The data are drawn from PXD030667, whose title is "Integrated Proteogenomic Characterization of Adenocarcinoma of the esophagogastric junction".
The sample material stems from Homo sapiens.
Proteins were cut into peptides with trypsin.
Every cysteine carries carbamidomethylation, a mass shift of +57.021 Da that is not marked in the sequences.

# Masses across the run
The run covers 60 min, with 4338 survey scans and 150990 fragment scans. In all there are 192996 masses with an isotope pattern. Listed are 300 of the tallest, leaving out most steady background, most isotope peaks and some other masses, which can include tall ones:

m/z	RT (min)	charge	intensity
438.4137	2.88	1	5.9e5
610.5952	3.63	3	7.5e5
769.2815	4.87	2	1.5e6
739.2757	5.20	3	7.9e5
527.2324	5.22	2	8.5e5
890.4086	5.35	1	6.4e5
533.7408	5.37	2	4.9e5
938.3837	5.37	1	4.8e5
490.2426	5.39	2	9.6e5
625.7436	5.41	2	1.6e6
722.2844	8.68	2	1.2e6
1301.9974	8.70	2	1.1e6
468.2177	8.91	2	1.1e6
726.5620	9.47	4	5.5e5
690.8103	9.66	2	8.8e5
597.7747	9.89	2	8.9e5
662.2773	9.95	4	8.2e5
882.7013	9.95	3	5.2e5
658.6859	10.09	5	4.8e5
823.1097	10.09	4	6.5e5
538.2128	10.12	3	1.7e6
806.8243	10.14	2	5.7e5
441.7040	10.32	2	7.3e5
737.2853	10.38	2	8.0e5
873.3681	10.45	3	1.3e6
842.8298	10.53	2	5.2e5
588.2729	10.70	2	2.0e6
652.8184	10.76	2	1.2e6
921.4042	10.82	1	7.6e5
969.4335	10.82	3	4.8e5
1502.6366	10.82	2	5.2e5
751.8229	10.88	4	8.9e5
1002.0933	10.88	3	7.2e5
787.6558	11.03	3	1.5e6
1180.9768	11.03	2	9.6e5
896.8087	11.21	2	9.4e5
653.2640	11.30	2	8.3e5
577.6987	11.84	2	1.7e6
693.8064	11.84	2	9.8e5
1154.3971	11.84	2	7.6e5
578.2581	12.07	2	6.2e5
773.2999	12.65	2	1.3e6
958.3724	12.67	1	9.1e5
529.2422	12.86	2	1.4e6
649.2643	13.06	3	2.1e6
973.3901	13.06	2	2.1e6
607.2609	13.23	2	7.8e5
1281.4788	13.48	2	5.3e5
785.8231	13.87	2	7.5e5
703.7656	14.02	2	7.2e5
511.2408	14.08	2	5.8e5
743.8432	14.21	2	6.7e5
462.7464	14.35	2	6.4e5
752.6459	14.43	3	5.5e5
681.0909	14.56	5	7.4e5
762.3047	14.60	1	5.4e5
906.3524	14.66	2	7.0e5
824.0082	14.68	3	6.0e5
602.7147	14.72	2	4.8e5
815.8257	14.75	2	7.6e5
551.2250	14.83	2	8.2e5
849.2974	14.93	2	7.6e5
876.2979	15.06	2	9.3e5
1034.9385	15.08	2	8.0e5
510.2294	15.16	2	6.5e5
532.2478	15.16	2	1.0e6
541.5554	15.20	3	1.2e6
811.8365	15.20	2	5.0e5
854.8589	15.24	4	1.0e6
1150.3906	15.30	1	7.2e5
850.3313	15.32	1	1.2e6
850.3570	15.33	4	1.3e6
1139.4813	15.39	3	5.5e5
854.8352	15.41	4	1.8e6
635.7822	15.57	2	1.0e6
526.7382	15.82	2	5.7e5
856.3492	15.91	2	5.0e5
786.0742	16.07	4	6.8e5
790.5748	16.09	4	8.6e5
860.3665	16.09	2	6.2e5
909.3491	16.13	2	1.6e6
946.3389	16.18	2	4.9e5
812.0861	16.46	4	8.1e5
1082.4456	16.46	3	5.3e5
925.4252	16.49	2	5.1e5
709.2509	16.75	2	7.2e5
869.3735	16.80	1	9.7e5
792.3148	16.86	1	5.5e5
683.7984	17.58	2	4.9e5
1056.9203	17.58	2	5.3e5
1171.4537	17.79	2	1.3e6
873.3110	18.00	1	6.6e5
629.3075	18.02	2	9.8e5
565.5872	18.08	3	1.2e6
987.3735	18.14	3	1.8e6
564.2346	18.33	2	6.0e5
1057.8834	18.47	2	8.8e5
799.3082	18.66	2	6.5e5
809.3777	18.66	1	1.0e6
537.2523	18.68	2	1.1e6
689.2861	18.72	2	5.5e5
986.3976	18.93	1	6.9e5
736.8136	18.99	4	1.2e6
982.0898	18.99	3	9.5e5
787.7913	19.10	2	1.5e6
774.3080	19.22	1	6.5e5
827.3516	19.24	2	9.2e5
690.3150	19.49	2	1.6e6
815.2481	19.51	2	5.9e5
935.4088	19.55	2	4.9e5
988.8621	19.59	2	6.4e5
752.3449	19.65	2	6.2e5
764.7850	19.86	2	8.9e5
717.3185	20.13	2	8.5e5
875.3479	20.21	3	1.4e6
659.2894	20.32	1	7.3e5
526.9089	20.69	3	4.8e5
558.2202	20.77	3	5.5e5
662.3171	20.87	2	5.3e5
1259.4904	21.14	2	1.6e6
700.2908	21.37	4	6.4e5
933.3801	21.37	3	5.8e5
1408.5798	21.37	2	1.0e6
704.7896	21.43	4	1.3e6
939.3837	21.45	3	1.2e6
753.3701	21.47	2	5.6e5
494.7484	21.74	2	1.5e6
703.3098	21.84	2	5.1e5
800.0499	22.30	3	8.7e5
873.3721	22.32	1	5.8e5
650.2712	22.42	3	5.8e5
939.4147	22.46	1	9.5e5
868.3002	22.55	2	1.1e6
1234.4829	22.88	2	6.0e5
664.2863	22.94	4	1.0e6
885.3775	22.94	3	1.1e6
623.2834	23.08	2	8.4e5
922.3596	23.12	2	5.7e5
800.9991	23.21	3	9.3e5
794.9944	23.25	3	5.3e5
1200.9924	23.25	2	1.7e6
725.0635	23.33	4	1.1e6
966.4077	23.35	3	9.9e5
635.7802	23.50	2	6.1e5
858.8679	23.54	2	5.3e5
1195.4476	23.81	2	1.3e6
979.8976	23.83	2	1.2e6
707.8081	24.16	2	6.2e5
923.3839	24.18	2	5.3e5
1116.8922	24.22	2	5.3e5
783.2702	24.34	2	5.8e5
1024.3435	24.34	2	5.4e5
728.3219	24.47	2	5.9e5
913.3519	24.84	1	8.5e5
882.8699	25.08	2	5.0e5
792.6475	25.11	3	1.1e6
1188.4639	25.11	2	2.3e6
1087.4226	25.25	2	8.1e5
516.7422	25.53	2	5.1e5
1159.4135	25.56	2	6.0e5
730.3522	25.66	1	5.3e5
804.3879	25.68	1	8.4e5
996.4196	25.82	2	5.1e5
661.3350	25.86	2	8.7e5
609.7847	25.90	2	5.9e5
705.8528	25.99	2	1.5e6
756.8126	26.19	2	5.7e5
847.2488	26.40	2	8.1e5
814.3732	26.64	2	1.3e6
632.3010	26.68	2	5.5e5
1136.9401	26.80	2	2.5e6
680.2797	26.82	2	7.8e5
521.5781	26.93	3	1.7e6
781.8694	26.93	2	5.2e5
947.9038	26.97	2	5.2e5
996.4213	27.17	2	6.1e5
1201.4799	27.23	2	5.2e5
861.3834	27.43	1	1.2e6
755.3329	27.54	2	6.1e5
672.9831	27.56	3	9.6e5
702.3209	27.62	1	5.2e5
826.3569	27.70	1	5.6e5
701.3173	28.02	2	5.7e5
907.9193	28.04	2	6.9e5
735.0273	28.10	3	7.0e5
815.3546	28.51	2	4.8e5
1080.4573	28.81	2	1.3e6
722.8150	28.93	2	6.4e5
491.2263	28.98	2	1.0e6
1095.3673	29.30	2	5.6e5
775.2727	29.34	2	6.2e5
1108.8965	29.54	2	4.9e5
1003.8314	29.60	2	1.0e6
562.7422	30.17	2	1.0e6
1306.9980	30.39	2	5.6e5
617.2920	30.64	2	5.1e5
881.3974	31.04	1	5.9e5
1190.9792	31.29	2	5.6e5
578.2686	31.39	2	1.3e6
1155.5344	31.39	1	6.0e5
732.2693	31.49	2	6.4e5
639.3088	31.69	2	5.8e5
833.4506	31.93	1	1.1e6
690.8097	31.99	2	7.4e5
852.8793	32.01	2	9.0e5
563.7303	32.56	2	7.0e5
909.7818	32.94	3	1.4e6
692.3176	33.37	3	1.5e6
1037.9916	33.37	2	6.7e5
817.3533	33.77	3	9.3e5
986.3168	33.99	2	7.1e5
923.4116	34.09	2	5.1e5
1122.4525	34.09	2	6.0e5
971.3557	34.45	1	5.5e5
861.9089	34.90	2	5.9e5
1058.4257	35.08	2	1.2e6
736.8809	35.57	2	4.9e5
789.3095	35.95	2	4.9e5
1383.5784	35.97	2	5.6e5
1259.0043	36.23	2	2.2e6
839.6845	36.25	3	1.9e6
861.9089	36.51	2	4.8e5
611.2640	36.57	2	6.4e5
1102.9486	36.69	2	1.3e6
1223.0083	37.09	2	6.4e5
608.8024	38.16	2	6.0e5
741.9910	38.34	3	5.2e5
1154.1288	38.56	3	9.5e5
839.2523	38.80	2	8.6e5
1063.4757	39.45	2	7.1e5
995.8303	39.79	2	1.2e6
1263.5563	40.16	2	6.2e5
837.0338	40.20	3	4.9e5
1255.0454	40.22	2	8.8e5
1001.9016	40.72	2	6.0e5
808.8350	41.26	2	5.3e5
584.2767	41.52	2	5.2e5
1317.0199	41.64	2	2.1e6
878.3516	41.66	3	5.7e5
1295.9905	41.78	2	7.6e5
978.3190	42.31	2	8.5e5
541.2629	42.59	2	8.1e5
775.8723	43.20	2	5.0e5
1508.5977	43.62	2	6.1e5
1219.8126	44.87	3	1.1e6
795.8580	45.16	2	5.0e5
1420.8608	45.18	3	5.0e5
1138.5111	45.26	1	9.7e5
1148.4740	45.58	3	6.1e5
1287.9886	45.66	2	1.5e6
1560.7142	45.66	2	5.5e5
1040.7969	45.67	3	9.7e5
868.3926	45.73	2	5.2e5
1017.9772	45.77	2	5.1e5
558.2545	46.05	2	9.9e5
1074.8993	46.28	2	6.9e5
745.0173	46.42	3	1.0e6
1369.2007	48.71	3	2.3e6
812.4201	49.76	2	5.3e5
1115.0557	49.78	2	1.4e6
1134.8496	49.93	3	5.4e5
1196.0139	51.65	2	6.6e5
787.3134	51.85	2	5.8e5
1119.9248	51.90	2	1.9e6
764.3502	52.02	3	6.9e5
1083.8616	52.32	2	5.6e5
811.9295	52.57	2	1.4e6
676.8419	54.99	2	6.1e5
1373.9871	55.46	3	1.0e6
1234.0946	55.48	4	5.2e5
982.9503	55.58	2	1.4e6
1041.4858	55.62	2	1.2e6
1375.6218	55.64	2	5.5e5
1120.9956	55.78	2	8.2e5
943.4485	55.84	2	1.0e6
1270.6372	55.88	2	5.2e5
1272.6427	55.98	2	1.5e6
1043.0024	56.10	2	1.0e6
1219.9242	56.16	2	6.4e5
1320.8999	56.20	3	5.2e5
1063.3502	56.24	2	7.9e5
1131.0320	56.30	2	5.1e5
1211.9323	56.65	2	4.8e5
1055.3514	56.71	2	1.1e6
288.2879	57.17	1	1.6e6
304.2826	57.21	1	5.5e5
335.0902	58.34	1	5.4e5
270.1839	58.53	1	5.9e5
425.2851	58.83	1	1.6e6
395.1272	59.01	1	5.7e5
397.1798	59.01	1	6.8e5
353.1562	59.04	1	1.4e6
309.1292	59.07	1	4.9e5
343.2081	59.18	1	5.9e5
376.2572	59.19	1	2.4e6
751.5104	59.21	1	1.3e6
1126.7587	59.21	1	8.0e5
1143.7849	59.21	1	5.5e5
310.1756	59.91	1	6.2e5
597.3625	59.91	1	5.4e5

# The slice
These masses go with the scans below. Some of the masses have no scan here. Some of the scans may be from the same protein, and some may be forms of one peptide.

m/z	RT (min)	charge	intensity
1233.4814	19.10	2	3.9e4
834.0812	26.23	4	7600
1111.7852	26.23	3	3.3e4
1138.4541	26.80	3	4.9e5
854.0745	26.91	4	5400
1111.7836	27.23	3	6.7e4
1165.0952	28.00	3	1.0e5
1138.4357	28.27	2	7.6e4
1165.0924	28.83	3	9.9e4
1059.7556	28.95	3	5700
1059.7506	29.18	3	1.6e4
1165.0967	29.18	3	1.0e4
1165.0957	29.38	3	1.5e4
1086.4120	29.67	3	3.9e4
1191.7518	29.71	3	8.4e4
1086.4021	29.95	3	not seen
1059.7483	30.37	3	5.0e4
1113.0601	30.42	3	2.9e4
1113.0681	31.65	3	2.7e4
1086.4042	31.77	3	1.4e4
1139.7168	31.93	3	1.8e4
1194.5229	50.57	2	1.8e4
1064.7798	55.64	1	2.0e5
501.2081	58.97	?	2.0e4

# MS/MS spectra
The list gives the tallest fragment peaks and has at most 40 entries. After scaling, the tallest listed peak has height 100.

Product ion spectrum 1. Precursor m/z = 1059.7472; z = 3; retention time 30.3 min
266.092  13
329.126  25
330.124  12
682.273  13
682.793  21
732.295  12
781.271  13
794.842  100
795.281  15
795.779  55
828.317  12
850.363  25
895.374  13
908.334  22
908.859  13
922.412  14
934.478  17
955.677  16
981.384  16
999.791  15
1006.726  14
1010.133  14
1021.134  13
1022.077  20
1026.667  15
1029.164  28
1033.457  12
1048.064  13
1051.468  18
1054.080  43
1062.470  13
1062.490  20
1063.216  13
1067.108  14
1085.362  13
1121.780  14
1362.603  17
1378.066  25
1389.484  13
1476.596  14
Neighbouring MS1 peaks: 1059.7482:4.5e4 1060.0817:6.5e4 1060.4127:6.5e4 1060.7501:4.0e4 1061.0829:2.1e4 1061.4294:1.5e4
Interpretation: CPAPGDTQHS(+79.97)EEAEPEPSQEAESGSWER
ID confidence: tentative, 40%
Alternatives: CPAPGDT(+79.97)QHSEEAEPEPSQEAESGSWER, speculative, 20%
Same sequence; the site is what is uncertain.
Protein: Mucin-5AC (MUC5AC, P98088), if the peptide is right
Fragment ions under the best match:
  794.842 y14(2+)
  1054.080 p-17(3+)
  850.363 y7
  329.126 b3
  908.334 b16(2+)
  1362.603 y12
  795.281 b14(2+)
  1389.484 b12

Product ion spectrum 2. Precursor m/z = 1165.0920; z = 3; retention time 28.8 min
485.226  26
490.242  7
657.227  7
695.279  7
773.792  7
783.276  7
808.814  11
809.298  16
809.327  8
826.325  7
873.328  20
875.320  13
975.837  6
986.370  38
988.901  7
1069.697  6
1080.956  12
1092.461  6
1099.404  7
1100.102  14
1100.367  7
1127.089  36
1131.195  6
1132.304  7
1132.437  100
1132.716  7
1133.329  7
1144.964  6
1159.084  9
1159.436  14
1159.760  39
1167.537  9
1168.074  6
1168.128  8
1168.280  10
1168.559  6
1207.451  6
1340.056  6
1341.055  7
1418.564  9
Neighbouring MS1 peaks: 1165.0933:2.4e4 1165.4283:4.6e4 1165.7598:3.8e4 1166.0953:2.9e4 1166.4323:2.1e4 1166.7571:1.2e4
Interpretation: RCPAPGDTQHS(+79.97)EEAEPEPSQEAES(+79.97)GS(+79.97)WER
ID confidence: tentative, 45%
Alternatives: RCPAPGDT(+79.97)QHSEEAEPEPSQEAES(+79.97)GS(+79.97)WER, speculative, 25%; RCPAPGDTQHS(+79.97)EEAEPEPS(+79.97)QEAESGS(+79.97)WER, speculative, 5%
Same sequence; the site is what is uncertain.
Protein: Mucin-5AC (MUC5AC, P98088), if the peptide is right
Fragment ions under the best match:
  1132.437 p-98(3+)
  986.370 b17(2+)
  485.226 b4
  873.328 b15(2+)
  1159.436 p-17(3+)
  808.814 b14(2+)
  1159.084 p-18(3+)
  490.242 y3
  657.227 y4
  783.276 y6-98

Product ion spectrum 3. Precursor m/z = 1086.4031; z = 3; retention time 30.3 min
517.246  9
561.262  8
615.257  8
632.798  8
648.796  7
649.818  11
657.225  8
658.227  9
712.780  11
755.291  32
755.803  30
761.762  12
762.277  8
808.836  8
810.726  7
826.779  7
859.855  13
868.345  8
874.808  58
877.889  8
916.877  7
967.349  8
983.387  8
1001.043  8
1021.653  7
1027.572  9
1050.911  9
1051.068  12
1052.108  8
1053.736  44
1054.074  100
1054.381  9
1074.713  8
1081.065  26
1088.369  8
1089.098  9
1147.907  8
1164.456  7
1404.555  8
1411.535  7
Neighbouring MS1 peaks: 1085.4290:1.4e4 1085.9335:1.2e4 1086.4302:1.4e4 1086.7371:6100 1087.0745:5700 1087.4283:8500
Interpretation: CPAPGDTQHSEEAEPEPSQEAES(+79.97)GS(+79.97)WER
ID confidence: speculative, 30%
Alternatives: CPAPGDTQHSEEAEPEPS(+79.97)QEAES(+79.97)GSWER, speculative, 15%; CPAPGDTQHSEEAEPEPS(+79.97)QEAESGS(+79.97)WER, speculative, 15%
Same sequence; the site is what is uncertain.
Protein: Mucin-5AC (MUC5AC, P98088), if the peptide is right
Fragment ions under the best match:
  1054.074 p-98(3+) 13C
  874.808 y14(2+)
  1053.736 p-98(3+)
  755.291 b14(2+)
  761.762 y12(2+)
  712.780 y12-98(2+)
  868.345 b16(2+)
  657.225 y4
  916.877 b17(2+)

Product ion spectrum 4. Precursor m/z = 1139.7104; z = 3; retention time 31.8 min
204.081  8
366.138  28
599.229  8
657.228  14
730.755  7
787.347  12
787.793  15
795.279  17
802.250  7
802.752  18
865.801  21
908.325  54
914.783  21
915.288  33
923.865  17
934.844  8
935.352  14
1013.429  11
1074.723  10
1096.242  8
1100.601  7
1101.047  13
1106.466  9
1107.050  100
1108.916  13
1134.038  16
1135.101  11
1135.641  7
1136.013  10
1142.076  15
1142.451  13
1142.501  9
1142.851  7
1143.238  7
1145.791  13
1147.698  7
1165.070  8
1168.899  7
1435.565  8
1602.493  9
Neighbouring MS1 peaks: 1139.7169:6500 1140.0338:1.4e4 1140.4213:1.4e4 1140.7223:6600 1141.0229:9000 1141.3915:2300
Interpretation: CPAPGDTQHS(+79.97)EEAEPEPS(+79.97)QEAES(+79.97)GS(+79.97)WER
ID confidence: speculative, 35%
Alternatives: CPAPGDT(+79.97)QHSEEAEPEPS(+79.97)QEAES(+79.97)GS(+79.97)WER, speculative, 20%
Same sequence; the site is what is uncertain.
Protein: Mucin-5AC (MUC5AC, P98088), if the peptide is right
Fragment ions under the best match:
  1107.050 p-98(3+)
  908.325 b16(2+)
  915.288 y14(2+) 13C
  914.783 y14(2+)
  865.801 y14-98(2+)
  795.279 b14(2+)
  1134.038 p-17(3+)
  657.228 y4
  1602.493 y12
  730.755 b13(2+)
  1168.899 b20(2+)

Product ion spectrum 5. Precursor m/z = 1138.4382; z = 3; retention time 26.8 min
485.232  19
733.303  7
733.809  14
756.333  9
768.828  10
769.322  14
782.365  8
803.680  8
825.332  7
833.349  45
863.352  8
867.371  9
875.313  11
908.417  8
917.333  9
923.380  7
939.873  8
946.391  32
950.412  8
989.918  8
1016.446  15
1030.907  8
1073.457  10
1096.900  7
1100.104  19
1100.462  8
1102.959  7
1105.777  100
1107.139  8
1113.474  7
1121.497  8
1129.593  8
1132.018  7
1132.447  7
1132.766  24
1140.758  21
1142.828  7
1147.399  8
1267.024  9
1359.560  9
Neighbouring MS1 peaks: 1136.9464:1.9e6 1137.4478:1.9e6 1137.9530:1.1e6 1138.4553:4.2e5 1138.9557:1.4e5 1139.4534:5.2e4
Interpretation: RCPAPGDTQHSEEAEPEPSQEAES(+79.97)GS(+79.97)WER
ID confidence: fair, 65%
Alternatives: RCPAPGDTQHSEEAEPEPS(+79.97)QEAES(+79.97)GSWER, speculative, 10%; RCPAPGDTQHSEEAEPEPS(+79.97)QEAESGS(+79.97)WER, speculative, 10%
Same sequence; the site is what is uncertain.
Protein: Mucin-5AC (MUC5AC, P98088)
Fragment ions under the best match:
  1105.777 p-98(3+)
  833.349 b15(2+)
  946.391 b17(2+)
  1132.766 p-17(3+)
  485.232 b4
  768.828 b14(2+)
  1267.024 b23(2+)
  1147.399 y19(2+)
  733.303 b13(2+)
  1132.447 p-18(3+)

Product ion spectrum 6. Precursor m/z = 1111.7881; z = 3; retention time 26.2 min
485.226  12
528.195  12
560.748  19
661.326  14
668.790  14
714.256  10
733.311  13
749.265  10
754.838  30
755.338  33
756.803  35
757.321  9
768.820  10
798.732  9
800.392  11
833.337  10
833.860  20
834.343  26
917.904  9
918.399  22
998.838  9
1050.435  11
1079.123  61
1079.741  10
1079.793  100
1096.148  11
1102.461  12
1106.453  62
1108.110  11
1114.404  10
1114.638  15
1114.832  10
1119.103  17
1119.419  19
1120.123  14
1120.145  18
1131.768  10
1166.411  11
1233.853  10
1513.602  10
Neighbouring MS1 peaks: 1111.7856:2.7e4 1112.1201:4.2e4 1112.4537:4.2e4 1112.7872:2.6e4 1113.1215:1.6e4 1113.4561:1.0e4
Interpretation: RCPAPGDTQHSEEAEPEPSQEAESGS(+79.97)WER
ID confidence: fair, 70%
Alternatives: RCPAPGDTQHSEEAEPEPSQEAES(+79.97)GSWER, speculative, 15%
Same sequence; the site is what is uncertain.
Protein: Mucin-5AC (MUC5AC, P98088)
Fragment ions under the best match:
  1079.123 p-98(3+)
  560.748 b10(2+)
  668.790 b12(2+)
  733.311 b13(2+)
  485.226 b4
  1102.461 b20(2+)
  714.256 y5
  833.337 b15(2+)
  768.820 b14(2+)

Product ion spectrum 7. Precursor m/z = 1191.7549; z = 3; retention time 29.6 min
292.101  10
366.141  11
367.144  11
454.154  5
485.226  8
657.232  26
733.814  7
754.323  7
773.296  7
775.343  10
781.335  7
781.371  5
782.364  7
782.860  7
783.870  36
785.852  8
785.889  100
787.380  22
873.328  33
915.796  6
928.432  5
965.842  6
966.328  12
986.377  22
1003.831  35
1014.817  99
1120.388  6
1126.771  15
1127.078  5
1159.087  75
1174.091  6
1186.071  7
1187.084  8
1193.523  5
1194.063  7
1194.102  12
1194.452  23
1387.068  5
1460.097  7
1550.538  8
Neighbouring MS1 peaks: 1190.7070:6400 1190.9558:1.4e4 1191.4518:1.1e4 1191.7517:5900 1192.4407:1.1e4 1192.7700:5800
Interpretation: RCPAPGDTQHS(+79.97)EEAEPEPS(+79.97)QEAES(+79.97)GS(+79.97)WER
ID confidence: speculative, 35%
Alternatives: RCPAPGDT(+79.97)QHSEEAEPEPS(+79.97)QEAES(+79.97)GS(+79.97)WER, speculative, 20%
Same sequence; the site is what is uncertain.
Protein: Mucin-5AC (MUC5AC, P98088), if the peptide is right
Fragment ions under the best match:
  1014.817 y16(2+)
  1159.087 p-98(3+)
  873.328 b15(2+)
  657.232 y4
  986.377 b17(2+)
  485.226 b4
  754.323 b7
  1186.071 p-17(3+)
  773.296 b13(2+)
  965.842 y16-98(2+)

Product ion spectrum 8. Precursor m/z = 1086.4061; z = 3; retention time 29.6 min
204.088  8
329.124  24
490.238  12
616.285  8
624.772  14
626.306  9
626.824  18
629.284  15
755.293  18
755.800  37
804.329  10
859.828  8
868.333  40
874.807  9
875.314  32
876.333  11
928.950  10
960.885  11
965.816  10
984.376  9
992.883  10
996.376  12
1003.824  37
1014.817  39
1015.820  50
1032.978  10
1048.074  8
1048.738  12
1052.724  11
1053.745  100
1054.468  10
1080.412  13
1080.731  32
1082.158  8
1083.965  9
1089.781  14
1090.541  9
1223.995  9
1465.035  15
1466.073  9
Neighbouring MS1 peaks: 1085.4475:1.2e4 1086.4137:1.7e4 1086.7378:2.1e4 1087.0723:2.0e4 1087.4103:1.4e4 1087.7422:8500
Interpretation: CPAPGDTQHSEEAEPEPSQEAES(+79.97)GS(+79.97)WER
ID confidence: tentative, 40%
Alternatives: CPAPGDTQHSEEAEPEPS(+79.97)QEAESGS(+79.97)WER, speculative, 10%; CPAPGDTQHSEEAEPEPS(+79.97)QEAES(+79.97)GSWER, speculative, 10%
Same sequence; the site is what is uncertain.
Protein: Mucin-5AC (MUC5AC, P98088), if the peptide is right
Fragment ions under the best match:
  1053.745 p-98(3+)
  868.333 b16(2+)
  1080.731 p-17(3+)
  329.124 b3
  755.293 b14(2+)
  1465.035 y25(2+)
  490.238 y3
  874.807 y14(2+)
  859.828 b16-17(2+)
  616.285 y5-98

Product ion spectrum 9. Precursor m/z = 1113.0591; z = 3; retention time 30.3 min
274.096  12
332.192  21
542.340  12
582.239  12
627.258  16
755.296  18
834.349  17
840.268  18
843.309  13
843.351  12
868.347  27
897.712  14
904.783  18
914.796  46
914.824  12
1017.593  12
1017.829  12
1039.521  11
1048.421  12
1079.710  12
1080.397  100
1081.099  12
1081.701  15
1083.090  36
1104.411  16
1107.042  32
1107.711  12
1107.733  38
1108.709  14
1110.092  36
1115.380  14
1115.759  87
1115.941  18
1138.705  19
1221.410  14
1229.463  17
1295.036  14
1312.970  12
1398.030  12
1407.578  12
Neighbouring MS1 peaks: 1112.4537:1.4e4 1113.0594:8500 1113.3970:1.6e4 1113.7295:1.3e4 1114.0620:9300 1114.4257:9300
Interpretation: not identified

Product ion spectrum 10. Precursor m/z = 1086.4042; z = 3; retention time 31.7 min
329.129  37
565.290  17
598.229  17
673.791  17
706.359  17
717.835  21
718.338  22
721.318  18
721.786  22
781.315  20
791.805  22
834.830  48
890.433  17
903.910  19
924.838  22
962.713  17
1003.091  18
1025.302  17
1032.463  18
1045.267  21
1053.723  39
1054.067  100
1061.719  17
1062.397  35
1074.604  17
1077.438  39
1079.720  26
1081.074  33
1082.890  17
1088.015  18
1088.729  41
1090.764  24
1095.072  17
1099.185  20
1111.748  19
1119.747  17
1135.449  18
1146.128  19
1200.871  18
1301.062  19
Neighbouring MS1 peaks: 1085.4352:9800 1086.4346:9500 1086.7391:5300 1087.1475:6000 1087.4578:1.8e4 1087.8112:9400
Interpretation: CPAPGDTQHS(+79.97)EEAEPEPSQEAES(+79.97)GSWER
ID confidence: speculative, 20%
Alternatives: CPAPGDTQHS(+79.97)EEAEPEPS(+79.97)QEAESGSWER, speculative, 15%; CPAPGDTQHS(+79.97)EEAEPEPSQEAESGS(+79.97)WER, speculative, 10%; CPAPGDT(+79.97)QHSEEAEPEPSQEAES(+79.97)GSWER, speculative, 5%
Same sequence; the site is what is uncertain.
Protein: Mucin-5AC (MUC5AC, P98088), if the peptide is right
Fragment ions under the best match:
  834.830 y14(2+)
  329.129 b3
  721.786 y12(2+)
  598.229 b6

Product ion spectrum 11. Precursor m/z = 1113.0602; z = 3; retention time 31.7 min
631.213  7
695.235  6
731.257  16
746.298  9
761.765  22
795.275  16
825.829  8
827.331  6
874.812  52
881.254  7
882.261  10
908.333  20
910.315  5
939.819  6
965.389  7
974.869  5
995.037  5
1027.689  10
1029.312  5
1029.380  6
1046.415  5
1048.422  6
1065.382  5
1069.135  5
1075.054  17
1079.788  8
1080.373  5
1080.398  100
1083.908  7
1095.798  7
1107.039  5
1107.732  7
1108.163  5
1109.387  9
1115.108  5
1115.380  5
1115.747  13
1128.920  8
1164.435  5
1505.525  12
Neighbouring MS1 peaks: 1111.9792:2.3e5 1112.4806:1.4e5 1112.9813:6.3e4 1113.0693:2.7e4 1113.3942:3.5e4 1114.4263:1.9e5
Interpretation: CPAPGDTQHS(+79.97)EEAEPEPSQEAES(+79.97)GS(+79.97)WER
ID confidence: fair, 70%
Alternatives: CPAPGDT(+79.97)QHSEEAEPEPSQEAES(+79.97)GS(+79.97)WER, speculative, 10%
Same sequence; the site is what is uncertain.
Protein: Mucin-5AC (MUC5AC, P98088), if the peptide is right
Fragment ions under the best match:
  1080.398 p-98(3+)
  874.812 y14(2+)
  761.765 y12(2+)
  908.333 b16(2+)
  795.275 b14(2+)
  746.298 b14-98(2+)
  1128.920 b20(2+)
  825.829 y14-98(2+)
  881.254 y6
  827.331 b8
  695.235 b12(2+)
  1164.435 b21(2+)

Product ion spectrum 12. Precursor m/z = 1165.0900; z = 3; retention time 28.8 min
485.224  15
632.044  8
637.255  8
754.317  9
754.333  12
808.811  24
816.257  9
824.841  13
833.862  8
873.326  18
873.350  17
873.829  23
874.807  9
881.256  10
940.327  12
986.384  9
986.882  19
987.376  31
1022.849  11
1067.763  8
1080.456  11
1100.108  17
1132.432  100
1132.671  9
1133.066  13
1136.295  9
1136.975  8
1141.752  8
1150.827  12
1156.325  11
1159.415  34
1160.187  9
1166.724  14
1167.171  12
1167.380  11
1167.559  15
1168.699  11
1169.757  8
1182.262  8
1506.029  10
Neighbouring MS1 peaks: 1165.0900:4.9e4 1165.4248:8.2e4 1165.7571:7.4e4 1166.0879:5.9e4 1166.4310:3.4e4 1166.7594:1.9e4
Interpretation: RCPAPGDTQHS(+79.97)EEAEPEPSQEAES(+79.97)GS(+79.97)WER
ID confidence: speculative, 35%
Alternatives: RCPAPGDT(+79.97)QHSEEAEPEPSQEAES(+79.97)GS(+79.97)WER, speculative, 15%
Same sequence; the site is what is uncertain.
Protein: Mucin-5AC (MUC5AC, P98088), if the peptide is right
Fragment ions under the best match:
  1132.432 p-98(3+)
  1159.415 p-17(3+)
  987.376 b17(2+) 13C2
  808.811 b14(2+)
  873.829 b15(2+) 13C
  986.882 b17(2+) 13C
  873.326 b15(2+)
  485.224 b4
  754.333 b7
  881.256 y6
  986.384 b17(2+)
  874.807 y14(2+)

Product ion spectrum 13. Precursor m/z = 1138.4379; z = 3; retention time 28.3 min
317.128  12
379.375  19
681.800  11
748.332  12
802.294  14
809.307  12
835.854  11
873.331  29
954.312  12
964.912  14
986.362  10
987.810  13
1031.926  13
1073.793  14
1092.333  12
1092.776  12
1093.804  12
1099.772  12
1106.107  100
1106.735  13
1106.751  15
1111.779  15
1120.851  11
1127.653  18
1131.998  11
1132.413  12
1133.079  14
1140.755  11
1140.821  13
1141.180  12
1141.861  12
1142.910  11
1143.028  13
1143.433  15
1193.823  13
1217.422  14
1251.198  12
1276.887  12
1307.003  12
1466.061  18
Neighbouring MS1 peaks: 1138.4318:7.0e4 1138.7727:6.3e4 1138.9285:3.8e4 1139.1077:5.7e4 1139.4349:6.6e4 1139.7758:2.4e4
Interpretation: RCPAPGDTQHS(+79.97)EEAEPEPSQEAESGS(+79.97)WER
ID confidence: speculative, 15%
Alternatives: RCPAPGDTQHS(+79.97)EEAEPEPSQEAES(+79.97)GSWER, speculative, 15%; RCPAPGDT(+79.97)QHSEEAEPEPSQEAESGS(+79.97)WER, speculative, 5%; RCPAPGDT(+79.97)QHSEEAEPEPSQEAES(+79.97)GSWER, speculative, 5%
Same sequence; the site is what is uncertain.
Protein: Mucin-5AC (MUC5AC, P98088), if the peptide is right
Fragment ions under the best match:
  873.331 b15(2+)
  1307.003 b23(2+)
  986.362 b17(2+)

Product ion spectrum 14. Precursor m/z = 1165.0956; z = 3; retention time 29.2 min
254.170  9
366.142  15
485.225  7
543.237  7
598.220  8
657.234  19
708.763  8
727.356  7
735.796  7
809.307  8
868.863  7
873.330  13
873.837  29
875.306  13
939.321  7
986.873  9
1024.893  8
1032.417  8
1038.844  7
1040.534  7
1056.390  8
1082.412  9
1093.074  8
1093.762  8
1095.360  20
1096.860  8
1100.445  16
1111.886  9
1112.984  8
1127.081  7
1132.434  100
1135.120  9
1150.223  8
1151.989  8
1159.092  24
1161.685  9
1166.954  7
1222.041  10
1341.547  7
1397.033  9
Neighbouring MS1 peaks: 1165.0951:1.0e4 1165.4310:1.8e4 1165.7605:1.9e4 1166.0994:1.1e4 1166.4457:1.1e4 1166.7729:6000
Interpretation: RCPAPGDT(+79.97)QHSEEAEPEPS(+79.97)QEAESGS(+79.97)WER
ID confidence: speculative, 15%
Alternatives: RCPAPGDT(+79.97)QHSEEAEPEPS(+79.97)QEAES(+79.97)GSWER, speculative, 15%; RCPAPGDTQHS(+79.97)EEAEPEPS(+79.97)QEAESGS(+79.97)WER, speculative, 15%; RCPAPGDTQHS(+79.97)EEAEPEPS(+79.97)QEAES(+79.97)GSWER, speculative, 10%
Same sequence; the site is what is uncertain.
Protein: Mucin-5AC (MUC5AC, P98088), if the peptide is right
Fragment ions under the best match:
  1132.434 p-98(3+)
  1159.092 p-18(3+)
  1095.360 y18-17(2+)
  657.234 y4
  873.330 b15(2+)
  1032.417 y9-98
  708.763 b12(2+)
  939.321 y15(2+)
  1166.954 y20-98(2+)
  485.225 b4

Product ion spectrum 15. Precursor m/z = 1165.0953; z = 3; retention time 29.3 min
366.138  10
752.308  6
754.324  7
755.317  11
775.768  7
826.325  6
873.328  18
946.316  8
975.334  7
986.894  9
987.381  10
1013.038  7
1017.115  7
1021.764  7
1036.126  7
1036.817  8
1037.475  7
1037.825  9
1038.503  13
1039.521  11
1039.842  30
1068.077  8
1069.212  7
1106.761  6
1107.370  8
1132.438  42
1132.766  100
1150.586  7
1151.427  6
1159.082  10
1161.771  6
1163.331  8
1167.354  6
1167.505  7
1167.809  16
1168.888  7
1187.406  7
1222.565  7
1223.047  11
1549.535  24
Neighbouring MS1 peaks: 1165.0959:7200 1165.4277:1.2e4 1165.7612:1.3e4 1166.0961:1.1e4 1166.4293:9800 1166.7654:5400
Interpretation: RCPAPGDTQHS(+79.97)EEAEPEPSQEAES(+79.97)GS(+79.97)WER
ID confidence: speculative, 10%
Alternatives: RCPAPGDTQHS(+79.97)EEAEPEPS(+79.97)QEAES(+79.97)GSWER, speculative, 10%; RCPAPGDTQHS(+79.97)EEAEPEPS(+79.97)QEAESGS(+79.97)WER, speculative, 10%; RCPAPGDT(+79.97)QHSEEAEPEPSQEAES(+79.97)GS(+79.97)WER, speculative, 5%
Same sequence; the site is what is uncertain.
Protein: Mucin-5AC (MUC5AC, P98088), if the peptide is right
Fragment ions under the best match:
  1132.766 p-98(3+) 13C
  1132.438 p-98(3+)
  873.328 b15(2+)
  1159.082 p-18(3+)
  1187.406 y19(2+)
  754.324 b7

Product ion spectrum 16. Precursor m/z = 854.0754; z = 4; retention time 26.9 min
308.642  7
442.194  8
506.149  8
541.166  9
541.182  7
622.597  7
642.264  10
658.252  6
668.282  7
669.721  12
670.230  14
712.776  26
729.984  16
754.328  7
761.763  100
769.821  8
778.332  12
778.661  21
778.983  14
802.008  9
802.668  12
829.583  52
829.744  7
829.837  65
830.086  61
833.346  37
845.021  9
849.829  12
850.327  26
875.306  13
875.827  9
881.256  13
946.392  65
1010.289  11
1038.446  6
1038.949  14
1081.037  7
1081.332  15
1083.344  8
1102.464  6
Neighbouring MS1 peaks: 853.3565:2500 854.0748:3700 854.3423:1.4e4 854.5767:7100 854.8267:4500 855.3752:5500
Interpretation: RCPAPGDTQHSEEAEPEPSQEAES(+79.97)GS(+79.97)WER
ID confidence: good, 90%
Protein: Mucin-5AC (MUC5AC, P98088)
Fragment ions:
  761.763 y12(2+)
  829.837 p-98(4+) 13C
  946.392 b17(2+)
  830.086 p-98(4+) 13C2
  829.583 p-98(4+)
  833.346 b15(2+)
  712.776 y12-98(2+)
  778.661 b21(3+) 13C
  1081.332 y8
  1038.949 b19(2+) 13C
  881.256 y6
  849.829 p-17(4+)
  669.721 y10(2+)
  778.332 b21(3+)
  1010.289 y7
  541.166 y8(2+)
  845.021 b23(3+)
  802.008 b22(3+)
  442.194 int. EPSQ
  754.328 b7
  308.642 y5-98(2+)
  668.282 int. PEPSQE
  1038.446 b19(2+)
  1102.464 b20(2+)

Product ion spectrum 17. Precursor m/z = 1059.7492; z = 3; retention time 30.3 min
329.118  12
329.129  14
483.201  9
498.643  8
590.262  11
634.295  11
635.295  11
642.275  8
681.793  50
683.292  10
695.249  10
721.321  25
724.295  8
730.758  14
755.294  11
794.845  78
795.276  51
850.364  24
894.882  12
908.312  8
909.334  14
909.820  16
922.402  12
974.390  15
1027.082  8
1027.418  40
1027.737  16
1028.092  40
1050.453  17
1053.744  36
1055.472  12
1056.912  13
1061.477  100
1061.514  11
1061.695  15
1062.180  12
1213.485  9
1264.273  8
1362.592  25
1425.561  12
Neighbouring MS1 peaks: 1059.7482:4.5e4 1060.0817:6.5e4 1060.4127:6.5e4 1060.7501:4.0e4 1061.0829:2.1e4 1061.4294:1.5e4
Interpretation: CPAPGDTQHS(+79.97)EEAEPEPSQEAESGSWER
ID confidence: tentative, 60%
Alternatives: CPAPGDT(+79.97)QHSEEAEPEPSQEAESGSWER, speculative, 30%
Same sequence; the site is what is uncertain.
Protein: Mucin-5AC (MUC5AC, P98088)
Fragment ions under the best match:
  794.845 y14(2+)
  795.276 b14(2+)
  681.793 y12(2+)
  1053.744 p-18(3+)
  721.321 y6
  1362.592 y12
  850.364 y7
  1050.453 y9
  329.129 b3
  730.758 b13(2+)
  894.882 y16(2+)
  634.295 y5
  695.249 b12(2+)
  483.201 b5
  908.312 b16(2+)
  1027.082 p-98(3+)
  642.275 int. PSQEAE

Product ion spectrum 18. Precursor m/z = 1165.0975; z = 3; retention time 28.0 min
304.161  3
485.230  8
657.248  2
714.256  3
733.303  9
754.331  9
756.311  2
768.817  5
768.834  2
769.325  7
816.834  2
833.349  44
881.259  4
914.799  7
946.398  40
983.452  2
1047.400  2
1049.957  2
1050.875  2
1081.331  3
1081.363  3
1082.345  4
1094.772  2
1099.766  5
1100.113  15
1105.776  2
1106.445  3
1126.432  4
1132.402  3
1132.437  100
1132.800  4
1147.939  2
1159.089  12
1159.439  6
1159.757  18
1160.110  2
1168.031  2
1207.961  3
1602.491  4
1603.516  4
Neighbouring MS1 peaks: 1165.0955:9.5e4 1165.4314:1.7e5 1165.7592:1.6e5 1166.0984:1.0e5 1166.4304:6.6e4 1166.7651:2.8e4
Relative to scan 16, this peptide measures about 80.00 Da heavier. The peaks in common include that scan's b7, b15(2+), b17(2+), y6 and y8.
Interpretation: RCPAPGDTQHSEEAEPEPS(+79.97)QEAES(+79.97)GS(+79.97)WER
ID confidence: fair, 80%
Protein: Mucin-5AC (MUC5AC, P98088), if the peptide is right
Fragment ions:
  1132.437 p-98(3+)
  833.349 b15(2+)
  946.398 b17(2+)
  1159.089 p-18(3+)
  733.303 b13(2+)
  754.331 b7
  485.230 b4
  914.799 y14(2+)
  881.259 y6
  1602.491 y12
  714.256 y5
  304.161 y2
  1081.331 y8
  657.248 y4
  983.452 b9
  768.834 b14(2+)

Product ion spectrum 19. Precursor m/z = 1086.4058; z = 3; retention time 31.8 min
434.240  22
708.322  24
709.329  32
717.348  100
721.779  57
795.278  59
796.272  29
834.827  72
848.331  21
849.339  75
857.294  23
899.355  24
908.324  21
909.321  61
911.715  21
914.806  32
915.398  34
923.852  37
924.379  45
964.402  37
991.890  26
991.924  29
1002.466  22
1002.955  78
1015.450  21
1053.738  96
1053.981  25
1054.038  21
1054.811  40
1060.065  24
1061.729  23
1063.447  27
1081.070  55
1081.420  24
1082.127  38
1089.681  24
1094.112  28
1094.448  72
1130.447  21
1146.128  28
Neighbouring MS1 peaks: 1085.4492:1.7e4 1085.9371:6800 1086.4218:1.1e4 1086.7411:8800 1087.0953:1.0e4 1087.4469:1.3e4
Interpretation: CPAPGDTQHS(+79.97)EEAEPEPSQEAES(+79.97)GSWER
ID confidence: speculative, 35%
Alternatives: CPAPGDT(+79.97)QHSEEAEPEPSQEAES(+79.97)GSWER, speculative, 10%; CPAPGDTQHS(+79.97)EEAEPEPSQEAESGS(+79.97)WER, speculative, 5%
Same sequence; the site is what is uncertain.
Protein: Mucin-5AC (MUC5AC, P98088), if the peptide is right
Fragment ions under the best match:
  1053.738 p-98(3+)
  834.827 y14(2+)
  795.278 b14(2+)
  721.779 y12(2+)
  899.355 y15(2+)
  908.324 b16(2+)

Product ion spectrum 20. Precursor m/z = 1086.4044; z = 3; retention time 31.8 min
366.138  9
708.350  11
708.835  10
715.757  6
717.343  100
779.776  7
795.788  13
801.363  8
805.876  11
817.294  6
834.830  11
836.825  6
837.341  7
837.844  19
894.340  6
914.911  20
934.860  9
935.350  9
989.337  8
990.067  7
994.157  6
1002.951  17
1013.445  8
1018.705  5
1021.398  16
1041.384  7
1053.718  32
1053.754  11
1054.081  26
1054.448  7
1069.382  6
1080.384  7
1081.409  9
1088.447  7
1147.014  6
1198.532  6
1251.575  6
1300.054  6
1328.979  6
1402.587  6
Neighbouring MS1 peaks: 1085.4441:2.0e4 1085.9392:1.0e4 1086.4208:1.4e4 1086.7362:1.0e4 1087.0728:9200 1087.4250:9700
Interpretation: CPAPGDTQHS(+79.97)EEAEPEPSQEAES(+79.97)GSWER
ID confidence: speculative, 15%
Alternatives: CPAPGDTQHS(+79.97)EEAEPEPSQEAESGS(+79.97)WER, speculative, 15%; CPAPGDT(+79.97)QHSEEAEPEPSQEAES(+79.97)GSWER, speculative, 10%; CPAPGDT(+79.97)QHSEEAEPEPSQEAESGS(+79.97)WER, speculative, 10%
Same sequence; the site is what is uncertain.
Protein: Mucin-5AC (MUC5AC, P98088), if the peptide is right
Fragment ions under the best match:
  1054.081 p-98(3+) 13C
  1053.754 p-98(3+)
  834.830 y14(2+)
  934.860 y16(2+)
  1080.384 p-18(3+)

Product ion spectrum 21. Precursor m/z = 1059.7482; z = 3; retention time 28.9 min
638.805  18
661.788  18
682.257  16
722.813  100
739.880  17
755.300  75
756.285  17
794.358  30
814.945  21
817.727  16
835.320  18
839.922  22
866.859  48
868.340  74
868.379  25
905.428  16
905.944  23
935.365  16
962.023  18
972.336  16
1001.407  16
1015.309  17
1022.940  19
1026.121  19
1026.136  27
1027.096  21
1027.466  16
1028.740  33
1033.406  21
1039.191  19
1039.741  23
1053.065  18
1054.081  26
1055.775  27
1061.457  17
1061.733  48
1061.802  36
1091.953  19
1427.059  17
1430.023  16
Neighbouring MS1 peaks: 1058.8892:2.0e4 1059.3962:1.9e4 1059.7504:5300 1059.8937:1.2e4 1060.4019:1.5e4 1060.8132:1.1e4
Interpretation: CPAPGDTQHSEEAEPEPSQEAES(+79.97)GSWER
ID confidence: tentative, 40%
Alternatives: CPAPGDTQHSEEAEPEPSQEAESGS(+79.97)WER, speculative, 20%
Same sequence; the site is what is uncertain.
Protein: Mucin-5AC (MUC5AC, P98088), if the peptide is right
Fragment ions under the best match:
  755.300 b14(2+)
  868.340 b16(2+)
  1054.081 p-17(3+)
  1027.096 p-98(3+)
  1033.406 b10-18
  682.257 b13-17(2+)

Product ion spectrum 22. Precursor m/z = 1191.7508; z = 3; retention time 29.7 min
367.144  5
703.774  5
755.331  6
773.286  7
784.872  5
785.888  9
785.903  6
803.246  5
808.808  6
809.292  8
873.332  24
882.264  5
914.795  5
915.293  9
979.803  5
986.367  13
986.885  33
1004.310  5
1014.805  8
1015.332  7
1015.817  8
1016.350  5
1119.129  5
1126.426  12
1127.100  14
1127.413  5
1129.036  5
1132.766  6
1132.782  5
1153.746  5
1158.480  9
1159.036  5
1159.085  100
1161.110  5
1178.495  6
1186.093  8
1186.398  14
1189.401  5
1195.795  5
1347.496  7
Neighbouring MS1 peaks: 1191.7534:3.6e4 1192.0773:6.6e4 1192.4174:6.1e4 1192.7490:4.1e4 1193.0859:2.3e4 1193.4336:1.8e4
Interpretation: RCPAPGDTQHS(+79.97)EEAEPEPS(+79.97)QEAES(+79.97)GS(+79.97)WER
ID confidence: speculative, 35%
Alternatives: RCPAPGDT(+79.97)QHSEEAEPEPS(+79.97)QEAES(+79.97)GS(+79.97)WER, speculative, 20%
Same sequence; the site is what is uncertain.
Protein: Mucin-5AC (MUC5AC, P98088), if the peptide is right
Fragment ions under the best match:
  1159.085 p-98(3+)
  873.332 b15(2+)
  986.367 b17(2+)
  915.293 y14(2+) 13C
  1186.093 p-17(3+)
  773.286 b13(2+)
  808.808 b14(2+)
  914.795 y14(2+)

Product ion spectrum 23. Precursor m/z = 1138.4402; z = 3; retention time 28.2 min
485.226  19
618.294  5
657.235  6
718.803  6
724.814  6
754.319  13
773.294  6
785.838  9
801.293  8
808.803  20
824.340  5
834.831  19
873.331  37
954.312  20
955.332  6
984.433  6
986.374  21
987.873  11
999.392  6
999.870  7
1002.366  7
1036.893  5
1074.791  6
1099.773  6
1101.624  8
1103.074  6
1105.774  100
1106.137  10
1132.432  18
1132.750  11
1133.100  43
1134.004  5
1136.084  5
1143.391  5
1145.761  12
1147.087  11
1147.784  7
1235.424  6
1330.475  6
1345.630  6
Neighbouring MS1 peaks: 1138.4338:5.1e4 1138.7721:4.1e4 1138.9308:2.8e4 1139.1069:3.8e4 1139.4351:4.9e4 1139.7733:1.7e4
Interpretation: RCPAPGDTQHS(+79.97)EEAEPEPSQEAESGS(+79.97)WER
ID confidence: tentative, 45%
Alternatives: RCPAPGDTQHS(+79.97)EEAEPEPSQEAES(+79.97)GSWER, speculative, 15%; RCPAPGDT(+79.97)QHSEEAEPEPSQEAESGS(+79.97)WER, speculative, 15%; RCPAPGDT(+79.97)QHSEEAEPEPSQEAES(+79.97)GSWER, speculative, 5%
Same sequence; the site is what is uncertain.
Protein: Mucin-5AC (MUC5AC, P98088)
Fragment ions under the best match:
  1105.774 p-98(3+)
  873.331 b15(2+)
  986.374 b17(2+)
  808.803 b14(2+)
  834.831 y14(2+)
  485.226 b4
  1132.432 p-18(3+)
  754.319 b7
  1132.750 p-17(3+)
  785.838 y14-98(2+)
  801.293 y6
  1330.475 y22(2+)
  773.294 b13(2+)
  999.392 y17(2+)
  657.235 y4
  824.340 b15-98(2+)

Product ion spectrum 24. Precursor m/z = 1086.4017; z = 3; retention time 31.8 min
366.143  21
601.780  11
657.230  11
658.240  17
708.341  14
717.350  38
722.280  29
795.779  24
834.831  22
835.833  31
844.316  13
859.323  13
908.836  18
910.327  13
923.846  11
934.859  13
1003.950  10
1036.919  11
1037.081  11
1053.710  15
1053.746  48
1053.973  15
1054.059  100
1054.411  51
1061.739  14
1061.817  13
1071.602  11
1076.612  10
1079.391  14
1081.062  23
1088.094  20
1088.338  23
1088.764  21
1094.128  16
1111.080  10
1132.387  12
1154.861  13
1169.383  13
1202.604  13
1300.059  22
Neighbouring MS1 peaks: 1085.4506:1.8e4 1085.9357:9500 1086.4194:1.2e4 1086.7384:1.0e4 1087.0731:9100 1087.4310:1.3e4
Interpretation: CPAPGDTQHS(+79.97)EEAEPEPSQEAESGS(+79.97)WER
ID confidence: speculative, 15%
Alternatives: CPAPGDTQHS(+79.97)EEAEPEPSQEAES(+79.97)GSWER, speculative, 15%; CPAPGDT(+79.97)QHSEEAEPEPSQEAESGS(+79.97)WER, speculative, 10%; CPAPGDT(+79.97)QHSEEAEPEPSQEAES(+79.97)GSWER, speculative, 10%
Same sequence; the site is what is uncertain.
Protein: Mucin-5AC (MUC5AC, P98088), if the peptide is right
Fragment ions under the best match:
  1053.746 p-98(3+)
  834.831 y14(2+)
  934.859 y16(2+)
  657.230 y4

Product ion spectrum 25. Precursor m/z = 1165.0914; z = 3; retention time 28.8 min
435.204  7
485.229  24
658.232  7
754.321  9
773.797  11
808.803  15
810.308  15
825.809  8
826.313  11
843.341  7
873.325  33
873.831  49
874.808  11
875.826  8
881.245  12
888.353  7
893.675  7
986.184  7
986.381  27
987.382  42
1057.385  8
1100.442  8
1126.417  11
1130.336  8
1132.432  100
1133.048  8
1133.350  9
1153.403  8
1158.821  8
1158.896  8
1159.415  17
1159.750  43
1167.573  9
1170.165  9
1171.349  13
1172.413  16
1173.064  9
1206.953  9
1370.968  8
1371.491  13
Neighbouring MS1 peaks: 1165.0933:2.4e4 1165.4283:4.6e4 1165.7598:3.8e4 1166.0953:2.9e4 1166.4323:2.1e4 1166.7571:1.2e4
Relative to scan 16, this peptide measures about 79.98 Da heavier. Recurring here: that scan's b7 and y6. Moved by the same mass, divided by the ion's charge: scan 16's b15(2+) to 873.325, b17(2+) to 986.381.
Interpretation: RCPAPGDTQHS(+79.97)EEAEPEPSQEAES(+79.97)GS(+79.97)WER
ID confidence: tentative, 50%
Alternatives: RCPAPGDT(+79.97)QHSEEAEPEPSQEAES(+79.97)GS(+79.97)WER, speculative, 30%
Same sequence; the site is what is uncertain.
Protein: Mucin-5AC (MUC5AC, P98088), if the peptide is right
Fragment ions under the best match:
  1132.432 p-98(3+)
  873.831 b15(2+) 13C
  1159.750 p-17(3+) 13C
  873.325 b15(2+)
  986.381 b17(2+)
  485.229 b4
  1159.415 p-17(3+)
  808.803 b14(2+)
  881.245 y6
  826.313 y14-98(2+) 13C
  874.808 y14(2+)
  1206.953 b21(2+)
  754.321 b7
  825.809 y14-98(2+)

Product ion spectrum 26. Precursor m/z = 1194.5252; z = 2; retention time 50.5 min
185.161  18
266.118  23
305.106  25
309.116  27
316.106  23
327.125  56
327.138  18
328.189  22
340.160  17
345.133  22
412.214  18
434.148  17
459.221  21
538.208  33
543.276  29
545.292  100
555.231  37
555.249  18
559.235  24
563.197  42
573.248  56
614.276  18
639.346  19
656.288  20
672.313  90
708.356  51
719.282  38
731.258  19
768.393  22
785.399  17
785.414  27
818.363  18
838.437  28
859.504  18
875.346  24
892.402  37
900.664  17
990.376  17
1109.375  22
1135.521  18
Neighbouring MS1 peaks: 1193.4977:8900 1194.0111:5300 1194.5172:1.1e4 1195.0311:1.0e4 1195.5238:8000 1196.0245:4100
Interpretation: ESQIDVLQQDELDS(+79.97)YPDSVK
ID confidence: good, 90%
Protein: Nectin-3 (NECTIN3, Q9NQS3)
Fragment ions:
  545.292 y5
  672.313 b6
  573.248 b5
  327.125 b3-18
  708.356 y6
  892.402 y8-98
  875.346 y7
  345.133 b3
  555.249 b5-18
  785.399 b7
  990.376 y8

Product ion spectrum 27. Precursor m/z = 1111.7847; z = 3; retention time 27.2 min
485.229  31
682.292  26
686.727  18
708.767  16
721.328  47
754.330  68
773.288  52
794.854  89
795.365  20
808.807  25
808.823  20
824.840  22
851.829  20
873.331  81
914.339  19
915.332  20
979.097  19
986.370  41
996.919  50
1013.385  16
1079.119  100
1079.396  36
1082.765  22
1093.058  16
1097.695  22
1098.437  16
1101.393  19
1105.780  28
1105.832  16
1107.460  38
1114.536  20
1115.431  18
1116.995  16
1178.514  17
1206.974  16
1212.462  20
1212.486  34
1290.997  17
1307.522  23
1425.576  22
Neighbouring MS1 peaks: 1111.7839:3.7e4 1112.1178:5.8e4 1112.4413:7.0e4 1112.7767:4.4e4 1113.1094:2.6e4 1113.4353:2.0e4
Interpretation: RCPAPGDTQHS(+79.97)EEAEPEPSQEAESGSWER
ID confidence: tentative, 55%
Alternatives: RCPAPGDT(+79.97)QHSEEAEPEPSQEAESGSWER, speculative, 35%
Same sequence; the site is what is uncertain.
Protein: Mucin-5AC (MUC5AC, P98088)
Fragment ions under the best match:
  1079.119 p-98(3+)
  794.854 y14(2+)
  873.331 b15(2+)
  754.330 b7
  773.288 b13(2+)
  721.328 y6
  986.370 b17(2+)
  485.229 b4
  1105.780 p-18(3+)
  808.807 b14(2+)
  1178.514 y10
  1098.437 y19-18(2+)
  708.767 b12(2+)
  1206.974 b21(2+)

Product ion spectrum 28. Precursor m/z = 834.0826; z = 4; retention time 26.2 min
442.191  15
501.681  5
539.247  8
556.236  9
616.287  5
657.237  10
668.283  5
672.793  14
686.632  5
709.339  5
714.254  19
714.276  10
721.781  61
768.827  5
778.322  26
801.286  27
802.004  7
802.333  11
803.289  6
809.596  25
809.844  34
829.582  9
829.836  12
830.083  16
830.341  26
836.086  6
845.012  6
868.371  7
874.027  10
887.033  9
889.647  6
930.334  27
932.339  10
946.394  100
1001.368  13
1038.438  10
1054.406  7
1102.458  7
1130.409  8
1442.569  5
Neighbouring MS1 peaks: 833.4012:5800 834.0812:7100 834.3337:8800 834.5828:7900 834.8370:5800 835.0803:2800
Against scan 16, the neutral mass is about 79.97 Da lighter. Shared peaks include scan 16's b17(2+), b19(2+), b20(2+), b21(3+), b22(3+) and b23(3+). Shifted by that mass, divided by the ion's charge: that scan's y6 to 801.286, y7 to 930.334, y8 to 1001.368, y12(2+) to 721.781.
Interpretation: RCPAPGDTQHSEEAEPEPSQEAESGS(+79.97)WER
ID confidence: good, 90%
Protein: Mucin-5AC (MUC5AC, P98088)
Fragment ions:
  946.394 b17(2+)
  721.781 y12(2+)
  809.844 p-98(4+) 13C
  801.286 y6
  930.334 y7
  830.341 p-17(4+) 13C2
  778.322 b21(3+)
  809.596 p-98(4+)
  714.254 y5
  830.083 p-17(4+) 13C
  442.191 int. EPSQ
  672.793 y12-98(2+)
  1001.368 y8
  829.836 p-17(4+)
  802.333 b22(3+) 13C
  874.027 b24(3+)
  657.237 y4
  1038.438 b19(2+)
  829.582 p-18(4+)
  1130.409 y9
  539.247 int. PEPSQ
  802.004 b22(3+)
  1102.458 b20(2+)
  845.012 b23(3+)
  768.827 b14(2+)
  1442.569 y12
  668.283 int. PEPSQE
  616.287 y5-98

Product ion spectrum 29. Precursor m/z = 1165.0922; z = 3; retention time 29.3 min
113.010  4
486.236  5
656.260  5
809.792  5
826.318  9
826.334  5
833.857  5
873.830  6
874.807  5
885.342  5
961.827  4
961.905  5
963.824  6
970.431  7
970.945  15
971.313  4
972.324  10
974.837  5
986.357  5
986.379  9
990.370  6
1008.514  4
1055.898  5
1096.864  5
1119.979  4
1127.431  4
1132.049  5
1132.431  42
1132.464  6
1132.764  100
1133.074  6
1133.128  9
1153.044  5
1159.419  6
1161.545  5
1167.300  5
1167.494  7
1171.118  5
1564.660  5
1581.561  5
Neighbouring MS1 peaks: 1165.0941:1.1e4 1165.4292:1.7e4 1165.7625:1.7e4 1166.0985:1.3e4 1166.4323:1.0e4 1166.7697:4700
Interpretation: RCPAPGDTQHS(+79.97)EEAEPEPSQEAES(+79.97)GS(+79.97)WER
ID confidence: speculative, 10%
Alternatives: RCPAPGDTQHS(+79.97)EEAEPEPS(+79.97)QEAES(+79.97)GSWER, speculative, 5%; RCPAPGDTQHS(+79.97)EEAEPEPS(+79.97)QEAESGS(+79.97)WER, speculative, 5%; RCPAPGDT(+79.97)QHSEEAEPEPSQEAES(+79.97)GS(+79.97)WER, speculative, 5%
Same sequence; the site is what is uncertain.
Protein: Mucin-5AC (MUC5AC, P98088), if the peptide is right
Fragment ions under the best match:
  1132.764 p-98(3+) 13C
  1132.431 p-98(3+)
  986.379 b17(2+)
  1159.419 p-17(3+)
  990.370 y17-98(2+)
  874.807 y14(2+)
  974.837 y16(2+)

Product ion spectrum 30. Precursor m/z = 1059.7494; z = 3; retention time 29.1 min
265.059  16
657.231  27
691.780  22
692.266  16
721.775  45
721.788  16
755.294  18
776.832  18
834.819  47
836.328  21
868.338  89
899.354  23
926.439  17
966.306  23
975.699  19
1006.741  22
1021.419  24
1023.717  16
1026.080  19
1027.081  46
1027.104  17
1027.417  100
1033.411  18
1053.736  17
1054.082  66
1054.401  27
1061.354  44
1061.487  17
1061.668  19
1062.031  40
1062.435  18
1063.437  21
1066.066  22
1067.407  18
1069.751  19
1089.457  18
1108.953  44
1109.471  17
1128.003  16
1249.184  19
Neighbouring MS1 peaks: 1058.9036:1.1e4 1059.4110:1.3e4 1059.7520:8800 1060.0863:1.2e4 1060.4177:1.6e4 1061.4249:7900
Interpretation: CPAPGDTQHSEEAEPEPSQEAES(+79.97)GSWER
ID confidence: speculative, 30%
Alternatives: CPAPGDTQHSEEAEPEPSQEAESGS(+79.97)WER, speculative, 25%
Same sequence; the site is what is uncertain.
Protein: Mucin-5AC (MUC5AC, P98088), if the peptide is right
Fragment ions under the best match:
  1027.417 p-98(3+) 13C
  868.338 b16(2+)
  1054.082 p-17(3+)
  834.819 y14(2+)
  1027.081 p-98(3+)
  899.354 y15(2+)
  1033.411 b10-18
  755.294 b14(2+)
  1053.736 p-18(3+)
  721.788 y12(2+)

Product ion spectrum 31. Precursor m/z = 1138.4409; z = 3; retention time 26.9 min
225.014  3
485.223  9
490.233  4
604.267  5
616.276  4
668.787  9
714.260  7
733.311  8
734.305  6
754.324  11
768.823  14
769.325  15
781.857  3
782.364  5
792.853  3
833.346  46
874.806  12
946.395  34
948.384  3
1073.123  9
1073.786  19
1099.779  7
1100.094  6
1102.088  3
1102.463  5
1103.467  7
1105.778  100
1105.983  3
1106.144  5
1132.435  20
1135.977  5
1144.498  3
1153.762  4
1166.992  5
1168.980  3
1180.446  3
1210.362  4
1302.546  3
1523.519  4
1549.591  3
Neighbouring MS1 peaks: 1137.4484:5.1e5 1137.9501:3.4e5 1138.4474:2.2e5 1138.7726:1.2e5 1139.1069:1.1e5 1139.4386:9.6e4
Same neutral mass as scan 16, in a different charge state and at about the same time. Shared peaks include scan 16's b7, b15(2+), b17(2+) and b20(2+).
Interpretation: RCPAPGDTQHSEEAEPEPSQEAES(+79.97)GS(+79.97)WER
ID confidence: good, 90%
Protein: Mucin-5AC (MUC5AC, P98088)
Fragment ions:
  1105.778 p-98(3+)
  833.346 b15(2+)
  946.395 b17(2+)
  1132.435 p-18(3+)
  769.325 b14(2+) 13C
  768.823 b14(2+)
  874.806 y14(2+)
  754.324 b7
  668.787 b12(2+)
  485.223 b4
  733.311 b13(2+)
  1103.467 b10-17
  714.260 y5
  1102.463 b20(2+)
  604.267 b11(2+)
  1166.992 b21(2+)
  616.276 y5-98
  1210.362 y9
  490.233 y3

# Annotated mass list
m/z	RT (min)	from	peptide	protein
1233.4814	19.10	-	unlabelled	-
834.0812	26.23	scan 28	RCPAPGDTQHSEEAEPEPSQEAESGS(+79.97)WER	MUC5AC
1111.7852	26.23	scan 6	RCPAPGDTQHSEEAEPEPSQEAESGS(+79.97)WER (site uncertain)	MUC5AC
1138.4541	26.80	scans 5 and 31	RCPAPGDTQHSEEAEPEPSQEAES(+79.97)GS(+79.97)WER	MUC5AC
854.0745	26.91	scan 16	RCPAPGDTQHSEEAEPEPSQEAES(+79.97)GS(+79.97)WER	MUC5AC
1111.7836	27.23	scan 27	RCPAPGDTQHS(+79.97)EEAEPEPSQEAESGSWER (site uncertain)	MUC5AC
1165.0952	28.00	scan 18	RCPAPGDTQHSEEAEPEPS(+79.97)QEAES(+79.97)GS(+79.97)WER (uncertain)	MUC5AC, if the peptide is right
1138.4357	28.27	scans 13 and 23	RCPAPGDTQHS(+79.97)EEAEPEPSQEAESGS(+79.97)WER (site uncertain)	MUC5AC
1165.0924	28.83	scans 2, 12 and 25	RCPAPGDTQHS(+79.97)EEAEPEPSQEAES(+79.97)GS(+79.97)WER (uncertain)	MUC5AC, if the peptide is right
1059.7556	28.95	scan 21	CPAPGDTQHSEEAEPEPSQEAES(+79.97)GSWER (only a guess)	MUC5AC, if the peptide is right
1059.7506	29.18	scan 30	CPAPGDTQHSEEAEPEPSQEAES(+79.97)GSWER (only a guess)	MUC5AC, if the peptide is right
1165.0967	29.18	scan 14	RCPAPGDT(+79.97)QHSEEAEPEPS(+79.97)QEAESGS(+79.97)WER (only a guess)	MUC5AC, if the peptide is right
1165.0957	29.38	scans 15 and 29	RCPAPGDTQHS(+79.97)EEAEPEPSQEAES(+79.97)GS(+79.97)WER (only a guess)	MUC5AC, if the peptide is right
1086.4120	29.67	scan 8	CPAPGDTQHSEEAEPEPSQEAES(+79.97)GS(+79.97)WER (only a guess)	MUC5AC, if the peptide is right
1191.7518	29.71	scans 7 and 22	RCPAPGDTQHS(+79.97)EEAEPEPS(+79.97)QEAES(+79.97)GS(+79.97)WER (only a guess)	MUC5AC, if the peptide is right
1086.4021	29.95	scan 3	CPAPGDTQHSEEAEPEPSQEAES(+79.97)GS(+79.97)WER (only a guess)	MUC5AC, if the peptide is right
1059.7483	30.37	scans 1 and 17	CPAPGDTQHS(+79.97)EEAEPEPSQEAESGSWER (site uncertain)	MUC5AC
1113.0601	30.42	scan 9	unlabelled	-
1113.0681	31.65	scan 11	CPAPGDTQHS(+79.97)EEAEPEPSQEAES(+79.97)GS(+79.97)WER (uncertain)	MUC5AC, if the peptide is right
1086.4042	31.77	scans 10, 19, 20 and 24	CPAPGDTQHS(+79.97)EEAEPEPSQEAES(+79.97)GSWER (only a guess)	MUC5AC, if the peptide is right
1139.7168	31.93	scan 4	CPAPGDTQHS(+79.97)EEAEPEPS(+79.97)QEAES(+79.97)GS(+79.97)WER (only a guess)	MUC5AC, if the peptide is right
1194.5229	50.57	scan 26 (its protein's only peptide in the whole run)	ESQIDVLQQDELDS(+79.97)YPDSVK	NECTIN3 (rests on one peptide)
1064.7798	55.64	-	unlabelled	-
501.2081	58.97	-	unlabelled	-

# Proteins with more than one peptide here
- Scans 5, 6, 16, 17, 23, 27, 28 and 31: 2 peptides of Mucin-5AC (MUC5AC, P98088). These scans cover residues 5618-5646 of its 5654 residues. Scans 1, 2, 3, 4, 7, 8, 10, 11, 12, 13, 14, 15, 18, 19, 20, 21, 22, 24, 25, 29 and 30 may belong here too.